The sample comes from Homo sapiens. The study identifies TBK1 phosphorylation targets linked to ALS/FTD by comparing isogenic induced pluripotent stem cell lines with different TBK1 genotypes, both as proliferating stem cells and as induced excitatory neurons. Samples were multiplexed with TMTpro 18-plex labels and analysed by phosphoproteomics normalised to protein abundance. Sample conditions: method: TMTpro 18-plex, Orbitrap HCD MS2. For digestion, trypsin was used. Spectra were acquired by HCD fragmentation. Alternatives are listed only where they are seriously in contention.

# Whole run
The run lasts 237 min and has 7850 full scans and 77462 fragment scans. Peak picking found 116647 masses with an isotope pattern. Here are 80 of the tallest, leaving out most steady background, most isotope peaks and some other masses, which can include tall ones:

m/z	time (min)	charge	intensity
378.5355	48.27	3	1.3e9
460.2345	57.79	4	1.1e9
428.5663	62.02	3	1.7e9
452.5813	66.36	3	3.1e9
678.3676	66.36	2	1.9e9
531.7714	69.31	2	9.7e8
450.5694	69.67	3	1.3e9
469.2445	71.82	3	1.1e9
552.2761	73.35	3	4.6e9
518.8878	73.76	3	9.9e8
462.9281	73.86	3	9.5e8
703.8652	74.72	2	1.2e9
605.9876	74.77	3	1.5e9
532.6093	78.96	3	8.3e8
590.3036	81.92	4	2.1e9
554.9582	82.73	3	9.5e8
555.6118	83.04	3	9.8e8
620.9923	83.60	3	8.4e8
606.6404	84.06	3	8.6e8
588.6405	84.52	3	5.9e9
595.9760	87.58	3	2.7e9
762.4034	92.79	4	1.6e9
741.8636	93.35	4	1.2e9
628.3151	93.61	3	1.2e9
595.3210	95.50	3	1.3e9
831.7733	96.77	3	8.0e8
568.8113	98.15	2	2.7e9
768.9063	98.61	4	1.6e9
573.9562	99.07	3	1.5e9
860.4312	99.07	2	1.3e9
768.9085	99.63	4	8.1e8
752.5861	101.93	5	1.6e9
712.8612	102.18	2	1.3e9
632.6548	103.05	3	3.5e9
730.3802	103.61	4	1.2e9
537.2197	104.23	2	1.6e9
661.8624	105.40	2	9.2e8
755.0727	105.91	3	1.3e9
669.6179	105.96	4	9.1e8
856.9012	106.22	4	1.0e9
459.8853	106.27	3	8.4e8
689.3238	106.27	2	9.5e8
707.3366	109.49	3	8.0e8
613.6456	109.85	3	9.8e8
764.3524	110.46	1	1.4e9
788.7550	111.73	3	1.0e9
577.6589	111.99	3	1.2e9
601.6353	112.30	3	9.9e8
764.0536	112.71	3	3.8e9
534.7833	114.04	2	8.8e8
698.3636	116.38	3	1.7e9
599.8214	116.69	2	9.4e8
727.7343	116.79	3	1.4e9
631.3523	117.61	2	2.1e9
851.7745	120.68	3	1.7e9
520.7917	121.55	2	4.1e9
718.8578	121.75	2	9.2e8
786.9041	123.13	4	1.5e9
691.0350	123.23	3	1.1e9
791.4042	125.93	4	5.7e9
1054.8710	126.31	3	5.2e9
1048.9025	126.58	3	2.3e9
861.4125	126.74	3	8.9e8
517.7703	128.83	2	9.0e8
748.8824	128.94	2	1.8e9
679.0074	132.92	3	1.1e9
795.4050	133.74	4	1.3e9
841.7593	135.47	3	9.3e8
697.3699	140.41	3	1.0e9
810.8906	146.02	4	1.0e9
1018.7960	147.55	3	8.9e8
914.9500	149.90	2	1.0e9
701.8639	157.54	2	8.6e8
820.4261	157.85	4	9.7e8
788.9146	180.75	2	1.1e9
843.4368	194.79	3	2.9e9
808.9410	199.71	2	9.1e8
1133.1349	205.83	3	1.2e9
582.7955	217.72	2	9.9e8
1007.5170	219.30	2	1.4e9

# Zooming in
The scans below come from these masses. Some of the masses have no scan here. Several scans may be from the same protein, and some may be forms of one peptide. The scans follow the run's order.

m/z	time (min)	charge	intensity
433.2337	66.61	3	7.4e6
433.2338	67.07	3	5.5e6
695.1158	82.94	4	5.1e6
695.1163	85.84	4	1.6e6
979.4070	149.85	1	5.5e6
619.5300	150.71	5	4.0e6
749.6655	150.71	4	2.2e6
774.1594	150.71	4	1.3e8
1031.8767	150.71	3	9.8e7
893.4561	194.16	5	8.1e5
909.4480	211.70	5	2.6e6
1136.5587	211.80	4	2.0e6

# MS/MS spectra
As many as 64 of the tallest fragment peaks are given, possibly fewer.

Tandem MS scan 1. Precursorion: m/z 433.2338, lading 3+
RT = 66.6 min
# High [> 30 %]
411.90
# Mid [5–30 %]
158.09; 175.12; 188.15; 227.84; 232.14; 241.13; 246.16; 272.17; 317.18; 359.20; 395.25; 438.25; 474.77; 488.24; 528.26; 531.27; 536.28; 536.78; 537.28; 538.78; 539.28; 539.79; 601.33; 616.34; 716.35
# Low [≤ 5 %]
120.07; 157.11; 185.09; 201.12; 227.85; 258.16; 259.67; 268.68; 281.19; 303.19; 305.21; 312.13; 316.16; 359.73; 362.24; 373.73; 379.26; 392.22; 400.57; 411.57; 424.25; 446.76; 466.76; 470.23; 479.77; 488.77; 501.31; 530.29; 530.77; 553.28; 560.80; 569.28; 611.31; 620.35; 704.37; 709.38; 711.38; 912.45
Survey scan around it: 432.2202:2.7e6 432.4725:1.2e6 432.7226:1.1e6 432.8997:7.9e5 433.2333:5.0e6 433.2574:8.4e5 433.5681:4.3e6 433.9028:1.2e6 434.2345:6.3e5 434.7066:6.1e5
First choice: (+304.21)-GRDLETM(+15.99)R
Reliability: confident, 99%
Ion assignments:
- parent-CH4SO+++, 411.90
- y1, 175.12
- y4-CH4SO, 488.24
- b3-NH3, 616.34
- y3-CH4SO, 359.20
- y5-CH4SO, 601.33
- y1-NH3, 158.09
- b3++, 317.18
- y6-CH4SO, 716.35
- b5++, 438.25
- b6++, 488.77
- b7-H2O++, 553.28
- y2-CH4SO, 258.16
- y1-H2O, 157.11
- b2-NH3, 501.31
- b1, 362.24
- b2++, 259.67
- b4++, 373.73
- b6-H2O++, 479.77
- tag ion, 305.21

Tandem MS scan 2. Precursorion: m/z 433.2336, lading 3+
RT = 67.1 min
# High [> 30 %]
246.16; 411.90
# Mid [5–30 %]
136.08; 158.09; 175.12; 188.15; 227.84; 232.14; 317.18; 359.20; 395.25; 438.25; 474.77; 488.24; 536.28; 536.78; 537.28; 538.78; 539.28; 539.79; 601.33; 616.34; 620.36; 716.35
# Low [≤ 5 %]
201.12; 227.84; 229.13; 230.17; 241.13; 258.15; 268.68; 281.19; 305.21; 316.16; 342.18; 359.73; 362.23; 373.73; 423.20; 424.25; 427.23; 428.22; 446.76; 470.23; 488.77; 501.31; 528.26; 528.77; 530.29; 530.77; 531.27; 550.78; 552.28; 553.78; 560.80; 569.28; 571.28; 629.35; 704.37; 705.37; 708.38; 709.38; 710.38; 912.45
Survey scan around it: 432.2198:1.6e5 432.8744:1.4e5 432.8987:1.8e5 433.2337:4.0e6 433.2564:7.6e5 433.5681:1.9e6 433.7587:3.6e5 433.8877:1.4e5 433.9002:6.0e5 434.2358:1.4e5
The same precursor as scan 1. Shared peaks include scan 1's b1, b3++, b4++, b5++, b6++ and y1.
First choice: (+304.21)-GRDLETM(+15.99)R
Reliability: confident, 99%
Ion assignments:
- parent-CH4SO+++, 411.90
- y1, 175.12
- b3-NH3, 616.34
- y5-CH4SO, 601.33
- y1-NH3, 158.09
- b3++, 317.18
- y3-CH4SO, 359.20
- y4-CH4SO, 488.24
- y6-CH4SO, 716.35
- b5++, 438.25
- b6++, 488.77
- y2-CH4SO, 258.15
- tag ion, 305.21
- b2-NH3, 501.31
- y3, 423.20
- b1, 362.23
- parent-H2O+++, 427.23
- b4++, 373.73

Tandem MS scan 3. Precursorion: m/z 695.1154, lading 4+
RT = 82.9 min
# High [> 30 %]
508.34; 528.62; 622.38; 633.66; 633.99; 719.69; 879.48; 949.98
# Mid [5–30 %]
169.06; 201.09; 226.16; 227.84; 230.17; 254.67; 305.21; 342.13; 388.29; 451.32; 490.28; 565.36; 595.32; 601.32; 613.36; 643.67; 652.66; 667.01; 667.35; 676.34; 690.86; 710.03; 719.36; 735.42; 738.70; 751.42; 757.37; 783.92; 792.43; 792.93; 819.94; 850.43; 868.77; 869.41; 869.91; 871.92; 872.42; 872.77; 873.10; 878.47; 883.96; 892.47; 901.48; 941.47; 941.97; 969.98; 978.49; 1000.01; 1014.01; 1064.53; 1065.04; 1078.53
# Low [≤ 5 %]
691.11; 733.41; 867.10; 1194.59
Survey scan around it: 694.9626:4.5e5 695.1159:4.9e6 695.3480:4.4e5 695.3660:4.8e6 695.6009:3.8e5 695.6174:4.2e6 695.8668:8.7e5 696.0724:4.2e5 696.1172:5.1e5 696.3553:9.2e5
First choice: (+304.21)-RLQQQQRPEDAEDGAEGGGK(+304.21)
Reliability: confident, 99%
Ion assignments:
- b13+++ isotope, 633.99
- b13+++, 633.66
- y4, 622.38
- y7, 879.48
- b13++, 949.98
- b10+++, 528.62
- y2, 508.34
- b16+++ isotope, 719.69
- b10++ isotope, 792.93
- y3, 565.36
- b10++, 792.43
- y1, 451.32
- b16+++, 719.36
- b10-NH3++, 783.92
- parent-NH3++++, 690.86
- y5, 751.42
- b12++, 892.47
- b12+++, 595.32
- b14++, 978.49
- b14+++, 652.66
- b15+++, 676.34
- b7-NH3++, 613.36
- b15++, 1014.01
- tag ion, 305.21
- b13-NH3++ isotope, 941.97
- b16++, 1078.53
- y2++, 254.67
- int PED, 342.13
- y1++, 226.16
- b12-NH3++, 883.96
- b13-NH3++, 941.47
- b14-NH3++, 969.98
- int AE, 201.09
- b9+++, 490.28
- b18+++, 757.37
- parent-NH3++++ isotope, 691.11
- y5-H2O, 733.41
- y10, 1194.59

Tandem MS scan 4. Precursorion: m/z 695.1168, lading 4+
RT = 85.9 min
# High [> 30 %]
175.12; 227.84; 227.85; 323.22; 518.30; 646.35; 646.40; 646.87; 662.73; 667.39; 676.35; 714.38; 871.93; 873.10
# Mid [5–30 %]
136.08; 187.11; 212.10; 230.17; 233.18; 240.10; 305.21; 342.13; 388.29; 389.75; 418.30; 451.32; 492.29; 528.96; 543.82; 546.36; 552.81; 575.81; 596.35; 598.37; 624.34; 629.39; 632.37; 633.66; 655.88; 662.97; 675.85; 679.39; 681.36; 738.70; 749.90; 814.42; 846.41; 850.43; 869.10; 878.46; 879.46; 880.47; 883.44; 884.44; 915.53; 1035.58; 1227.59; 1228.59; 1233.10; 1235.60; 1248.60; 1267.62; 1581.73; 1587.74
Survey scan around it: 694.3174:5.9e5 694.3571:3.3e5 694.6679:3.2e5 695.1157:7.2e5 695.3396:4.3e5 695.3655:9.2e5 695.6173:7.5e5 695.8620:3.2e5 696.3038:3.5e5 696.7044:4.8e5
First choice: (+304.21)-LQQQQRPEDAEDGAEGGGK(+304.21)R
Reliability: fairly confident, 90%
Ion assignments:
- y8++, 518.30
- y1, 175.12
- b9++, 714.38
- b12++, 871.93
- y11++ isotope, 676.35
- y11++, 675.85
- tag ion, 305.21
- y14++, 846.41
- y9++, 575.81
- b1, 418.30
- b6++, 543.82
- b11++, 814.42
- b2, 546.36
- int PED, 342.13
- b10++, 749.90
- y5++, 389.75
- y8, 1035.58

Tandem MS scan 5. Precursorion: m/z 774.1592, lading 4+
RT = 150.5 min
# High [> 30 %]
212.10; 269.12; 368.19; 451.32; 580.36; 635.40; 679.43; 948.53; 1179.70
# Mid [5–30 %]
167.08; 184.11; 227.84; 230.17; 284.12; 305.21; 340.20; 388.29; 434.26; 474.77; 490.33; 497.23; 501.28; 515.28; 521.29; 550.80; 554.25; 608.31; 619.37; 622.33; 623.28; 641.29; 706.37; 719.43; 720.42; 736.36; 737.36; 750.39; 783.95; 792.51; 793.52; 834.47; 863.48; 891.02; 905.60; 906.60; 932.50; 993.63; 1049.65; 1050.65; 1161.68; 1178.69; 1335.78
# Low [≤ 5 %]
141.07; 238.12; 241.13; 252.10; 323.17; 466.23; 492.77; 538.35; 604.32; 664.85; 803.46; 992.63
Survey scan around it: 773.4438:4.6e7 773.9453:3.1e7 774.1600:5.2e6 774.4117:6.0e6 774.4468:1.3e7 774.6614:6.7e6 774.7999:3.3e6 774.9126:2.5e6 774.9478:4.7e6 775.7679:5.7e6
First choice: (+304.21)-ESTQLS(+79.97)PADLTEGK(+304.21)PTDPSK(+304.21)
Reliability: confident, 99%
Ion assignments:
- y3, 635.40
- y1, 451.32
- y6, 948.53
- b6-H3PO4, 932.50
- b4, 750.39
- y10++, 834.47
- tag ion, 305.21
- y8++, 719.43
- b3, 622.33
- int PAD, 284.12
- y9++, 783.95
- b5, 863.48
- int TEGK(+304.21), 720.42
- y6++, 474.77
- b1, 434.26
- int EGK(+304.21), 619.37
- y11++, 891.02
- b2, 521.29
- b3-H2O, 604.32
- y2, 538.35

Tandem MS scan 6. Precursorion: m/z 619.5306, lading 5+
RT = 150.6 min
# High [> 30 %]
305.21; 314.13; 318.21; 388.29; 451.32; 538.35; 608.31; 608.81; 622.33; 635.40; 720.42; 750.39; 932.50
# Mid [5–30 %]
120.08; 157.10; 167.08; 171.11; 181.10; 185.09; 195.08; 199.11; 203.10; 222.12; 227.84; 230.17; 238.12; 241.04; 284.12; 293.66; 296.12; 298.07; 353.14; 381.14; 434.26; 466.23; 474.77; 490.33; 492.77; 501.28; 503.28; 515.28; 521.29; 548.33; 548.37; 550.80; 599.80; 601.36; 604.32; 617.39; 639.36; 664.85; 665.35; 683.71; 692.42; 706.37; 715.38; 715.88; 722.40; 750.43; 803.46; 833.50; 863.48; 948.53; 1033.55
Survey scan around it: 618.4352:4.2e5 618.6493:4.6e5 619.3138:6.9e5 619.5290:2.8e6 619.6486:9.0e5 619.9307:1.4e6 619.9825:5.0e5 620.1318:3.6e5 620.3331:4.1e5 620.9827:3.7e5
Same neutral mass as scan 5, in a different charge state and at about the same time. Shared peaks include scan 5's b3, b4, b5, y1, y2, y3, y6 and y6++.
First choice: (+304.21)-ESTQLS(+79.97)PADLTEGK(+304.21)PTDPSK(+304.21)
Reliability: confident, 99%
Ion assignments:
- y3, 635.40
- y2, 538.35
- b4, 750.39
- tag ion, 305.21
- y1, 451.32
- y3++, 318.21
- b6-H3PO4, 932.50
- b3, 622.33
- int PTD, 314.13
- int TEGK(+304.21), 720.42
- y6, 948.53
- b1, 434.26
- int GK(+304.21), 490.33
- int PAD, 284.12
- int PTD-H2O, 296.12
- b2, 521.29
- y6++, 474.77
- b3-H2O, 604.32
- int PS-H2O, 167.08
- b5, 863.48
- int PT-CO, 171.11
- y4, 750.43
- int PT-H2O, 181.10
- a4, 722.40
- b2-H2O, 503.28
- int PS-CO, 157.10
- int PS, 185.09
- y3-H2O, 617.39
- int PT, 199.11

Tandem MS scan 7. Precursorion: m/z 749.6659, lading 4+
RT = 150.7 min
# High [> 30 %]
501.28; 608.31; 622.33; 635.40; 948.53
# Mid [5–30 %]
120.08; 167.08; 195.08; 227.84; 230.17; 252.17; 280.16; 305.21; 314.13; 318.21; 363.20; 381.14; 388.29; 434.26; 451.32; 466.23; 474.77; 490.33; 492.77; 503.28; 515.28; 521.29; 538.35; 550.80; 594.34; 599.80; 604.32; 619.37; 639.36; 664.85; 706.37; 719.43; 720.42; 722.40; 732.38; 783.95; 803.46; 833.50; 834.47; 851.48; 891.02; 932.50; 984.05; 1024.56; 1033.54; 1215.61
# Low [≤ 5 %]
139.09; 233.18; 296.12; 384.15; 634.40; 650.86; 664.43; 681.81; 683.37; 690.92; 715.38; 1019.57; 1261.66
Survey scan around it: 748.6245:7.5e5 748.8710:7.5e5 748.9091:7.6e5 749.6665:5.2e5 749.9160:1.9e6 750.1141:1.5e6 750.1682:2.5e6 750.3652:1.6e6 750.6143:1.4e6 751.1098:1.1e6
Relative to scan 5, the neutral mass is about 97.97 Da lighter. The peaks in common include that scan's y2, y3, y6, y6++, y8++, y9++, y10++ and y11++.
First choice: (+304.21)-ESTQLS(-18.01)PADLTEGK(+304.21)PTDPSK(+304.21)
Reliability: fairly confident, 85%
Ion assignments:
- y3, 635.40
- y6, 948.53
- b3, 622.33
- y1, 451.32
- int S(-18.01)P, 167.08
- y10++, 834.47
- tag ion, 305.21
- y8++, 719.43
- b1, 434.26
- b2, 521.29
- int TEGK(+304.21), 720.42
- y9++, 783.95
- b3-H2O, 604.32
- int GK(+304.21), 490.33
- int EGK(+304.21), 619.37
- y2, 538.35
- b4-H2O, 732.38
- b9, 1215.61
- b6, 932.50
- y13++, 984.05
- b14++, 1024.56
- y3++, 318.21
- y6++, 474.77
- y11++, 891.02
- int PTD, 314.13
- y11+++, 594.34
- y5, 851.48
- b2-H2O, 503.28
- int LS(-18.01)P, 280.16
- int PTD-H2O, 296.12
- y7++, 690.92
- int S(-18.01)P-CO, 139.09

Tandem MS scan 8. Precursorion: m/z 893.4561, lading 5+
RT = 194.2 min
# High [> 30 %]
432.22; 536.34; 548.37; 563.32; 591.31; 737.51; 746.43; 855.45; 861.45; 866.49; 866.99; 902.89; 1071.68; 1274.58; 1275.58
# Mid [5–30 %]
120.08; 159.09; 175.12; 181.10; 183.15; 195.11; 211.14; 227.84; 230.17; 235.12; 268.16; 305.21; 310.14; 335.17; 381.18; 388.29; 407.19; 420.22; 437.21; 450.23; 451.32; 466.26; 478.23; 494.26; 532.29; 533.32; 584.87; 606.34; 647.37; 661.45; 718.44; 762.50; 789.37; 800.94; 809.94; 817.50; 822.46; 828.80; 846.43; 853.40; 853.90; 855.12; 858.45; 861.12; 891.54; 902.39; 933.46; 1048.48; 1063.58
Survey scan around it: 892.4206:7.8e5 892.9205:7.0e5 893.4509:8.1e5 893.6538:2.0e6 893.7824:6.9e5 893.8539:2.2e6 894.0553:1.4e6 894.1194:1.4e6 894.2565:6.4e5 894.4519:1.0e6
First choice: (+304.21)-K(+304.21)PPGT(+79.97)PPPSALPLGAPPPDALPPGPT(+79.97)PEDSPSLETGSR
Reliability: fairly confident, 90%
Ion assignments:
- b1, 737.51
- b5-H3PO4, 1071.68
- b11++ isotope, 866.99
- b5-H3PO4++, 536.34
- b11++, 866.49
- y17++ isotope, 902.89
- y12 isotope, 1275.58
- int PPPSAL, 563.32
- y12, 1274.58
- int PPPDAL, 591.31
- int PLG, 268.16
- y17-H3PO4++ isotope, 853.90
- y9, 933.46
- y8, 846.43
- y17++, 902.39
- y17-H3PO4++, 853.40
- int PPDAL, 494.26
- y1, 175.12
- int PPPDA, 478.23
- int PPPD, 407.19
- b11-H3PO4++, 817.50
- int PPD, 310.14
- int PPSAL, 466.26
- tag ion, 305.21
- int PPDA, 381.18
- int PPPSA, 450.23
- y4, 420.22
- b10-H2O++, 800.94
- b6-H3PO4++, 584.87
- y10, 1048.48
- b10++, 809.94

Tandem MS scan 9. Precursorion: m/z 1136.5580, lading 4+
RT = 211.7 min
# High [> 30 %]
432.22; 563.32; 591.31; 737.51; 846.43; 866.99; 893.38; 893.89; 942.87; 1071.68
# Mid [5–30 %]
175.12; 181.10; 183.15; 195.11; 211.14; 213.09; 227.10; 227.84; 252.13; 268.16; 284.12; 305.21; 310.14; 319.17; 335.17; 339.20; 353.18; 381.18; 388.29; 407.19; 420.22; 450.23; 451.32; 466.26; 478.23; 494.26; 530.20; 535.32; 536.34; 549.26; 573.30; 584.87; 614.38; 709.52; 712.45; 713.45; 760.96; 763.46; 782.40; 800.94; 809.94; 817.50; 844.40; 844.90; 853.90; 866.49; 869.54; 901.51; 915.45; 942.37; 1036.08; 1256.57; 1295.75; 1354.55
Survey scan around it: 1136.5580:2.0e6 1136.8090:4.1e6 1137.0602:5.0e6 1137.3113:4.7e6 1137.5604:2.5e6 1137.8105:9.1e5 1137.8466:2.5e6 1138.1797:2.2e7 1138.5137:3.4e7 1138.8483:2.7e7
Compared with scan 8, this peptide measures about 79.96 Da heavier. Recurring here: that scan's b1, b10++, b11++, y1, y4 and y8. Moved by the same mass, divided by the ion's charge: that scan's y12 to 1354.55, y17++ to 942.37.
First choice: (+304.21)-K(+304.21)PPGT(+79.97)PPPSALPLGAPPPDALPPGPT(+79.97)PEDS(+79.97)PSLETGSR
Reliability: fairly confident, 85%
Ion assignments:
- b1, 737.51
- b5-H3PO4, 1071.68
- int PPPSAL, 563.32
- int PPPDAL, 591.31
- y17-H3PO4++ isotope, 893.89
- y17++ isotope, 942.87
- y8, 846.43
- b11++ isotope, 866.99
- y17-H3PO4++, 893.38
- b11++, 866.49
- int PPPD, 407.19
- int PPPDA, 478.23
- b5-H3PO4++, 536.34
- y17++, 942.37
- int PPPSA, 450.23
- int PLG, 268.16
- int PPDA, 381.18
- int PPSAL, 466.26
- y12-H3PO4, 1256.57
- int PPDAL, 494.26
- int PPD, 310.14
- y4, 420.22
- y12, 1354.55
- b11-H3PO4++, 817.50
- int PDA, 284.12
- int PPSA, 353.18
- int PPGT(+79.97)P, 530.20
- y9-H3PO4, 915.45
- y5, 549.26
- int PLGA, 339.20
- int PPG, 252.13
- b6-H3PO4++, 584.87
- b10-H3PO4++, 760.96
- b10++, 809.94
- tag ion, 305.21
- b10-H2O++, 800.94
- a1, 709.52
- y3, 319.17
- y1, 175.12

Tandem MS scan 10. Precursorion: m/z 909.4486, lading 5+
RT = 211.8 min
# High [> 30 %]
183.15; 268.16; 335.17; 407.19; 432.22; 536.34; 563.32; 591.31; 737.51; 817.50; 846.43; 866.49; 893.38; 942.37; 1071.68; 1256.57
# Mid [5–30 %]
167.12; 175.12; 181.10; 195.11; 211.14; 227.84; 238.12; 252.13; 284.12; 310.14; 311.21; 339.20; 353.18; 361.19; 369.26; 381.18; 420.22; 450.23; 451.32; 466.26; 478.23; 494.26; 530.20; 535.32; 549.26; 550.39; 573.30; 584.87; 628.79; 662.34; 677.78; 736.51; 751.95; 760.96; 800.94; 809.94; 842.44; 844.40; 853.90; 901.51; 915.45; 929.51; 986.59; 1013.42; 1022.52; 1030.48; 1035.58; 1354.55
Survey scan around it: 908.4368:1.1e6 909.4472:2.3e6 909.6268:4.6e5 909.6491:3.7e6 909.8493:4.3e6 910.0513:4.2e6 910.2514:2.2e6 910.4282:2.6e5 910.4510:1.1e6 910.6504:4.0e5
The same neutral mass as scan 9, at another charge and at about the same time. The peaks in common include scan 9's b10++, b11++, y1, y4, y5, y8, y12 and y17++.
First choice: (+304.21)-K(+304.21)PPGT(+79.97)PPPSALPLGAPPPDALPPGPT(+79.97)PEDS(+79.97)PSLETGSR
Reliability: fairly confident, 85%
Ion assignments:
- b1, 737.51
- b11++, 866.49
- b5-H3PO4, 1071.68
- b5-H3PO4++, 536.34
- int PPPSAL, 563.32
- int PPPDAL, 591.31
- y8, 846.43
- int PLG, 268.16
- y17-H3PO4++, 893.38
- y17++, 942.37
- int LP-CO, 183.15
- int PPPD, 407.19
- y12-H3PO4, 1256.57
- b11-H3PO4++, 817.50
- int PPDAL, 494.26
- int PPPDA, 478.23
- int PPPSA, 450.23
- int PPSAL, 466.26
- int PPDA, 381.18
- b10++, 809.94
- y4, 420.22
- int PPD, 310.14
- y12, 1354.55
- b10-H2O++, 800.94
- b6-H3PO4++, 584.87
- int LP, 211.14
- int PPSA, 353.18
- int PLGA, 339.20
- int PP, 195.11
- y5, 549.26
- b10-H3PO4++, 760.96
- y12++, 677.78
- b15++, 1035.58
- y9-H3PO4, 915.45
- int PPGT(+79.97)P, 530.20
- y10-H3PO4, 1030.48
- int PDA, 284.12
- int PPG, 252.13
- b1++, 369.26
- y12-H3PO4++, 628.79
- y6, 662.34
- b15-H3PO4++, 986.59
- int PP-CO, 167.12
- y1, 175.12
- y9, 1013.42

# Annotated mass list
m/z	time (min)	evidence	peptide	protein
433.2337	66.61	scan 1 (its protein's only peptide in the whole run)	(+304.21)-GRDLETM(+15.99)R	KPNA4 (rests on one peptide)
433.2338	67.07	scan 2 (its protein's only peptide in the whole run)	(+304.21)-GRDLETM(+15.99)R	KPNA4 (rests on one peptide)
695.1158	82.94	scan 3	(+304.21)-RLQQQQRPEDAEDGAEGGGK(+304.21)	NSUN2
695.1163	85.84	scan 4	(+304.21)-LQQQQRPEDAEDGAEGGGK(+304.21)R	NSUN2
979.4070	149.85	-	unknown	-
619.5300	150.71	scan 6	(+304.21)-ESTQLS(+79.97)PADLTEGK(+304.21)PTDPSK(+304.21)	NSUN2
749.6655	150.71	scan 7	(+304.21)-ESTQLS(-18.01)PADLTEGK(+304.21)PTDPSK(+304.21)	NSUN2
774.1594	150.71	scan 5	(+304.21)-ESTQLS(+79.97)PADLTEGK(+304.21)PTDPSK(+304.21)	NSUN2
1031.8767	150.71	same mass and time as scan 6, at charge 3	(+304.21)-ESTQLS(+79.97)PADLTEGK(+304.21)PTDPSK(+304.21)	NSUN2
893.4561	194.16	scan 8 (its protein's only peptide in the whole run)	(+304.21)-K(+304.21)PPGT(+79.97)PPPSALPLGAPPPDALPPGPT(+79.97)PEDSPSLETGSR	GORASP1 (rests on one peptide)
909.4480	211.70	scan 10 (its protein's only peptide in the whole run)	(+304.21)-K(+304.21)PPGT(+79.97)PPPSALPLGAPPPDALPPGPT(+79.97)PEDS(+79.97)PSLETGSR	GORASP1 (rests on one peptide)
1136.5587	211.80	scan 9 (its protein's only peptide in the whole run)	(+304.21)-K(+304.21)PPGT(+79.97)PPPSALPLGAPPPDALPPGPT(+79.97)PEDS(+79.97)PSLETGSR	GORASP1 (rests on one peptide)

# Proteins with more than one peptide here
- Scans 3, 4, 5, 6 and 7: 3 peptides of RNA cytosine C(5)-methyltransferase NSUN2 (NSUN2, Q08J23). These scans cover residues 9-29 and 451-470 of its 767 residues.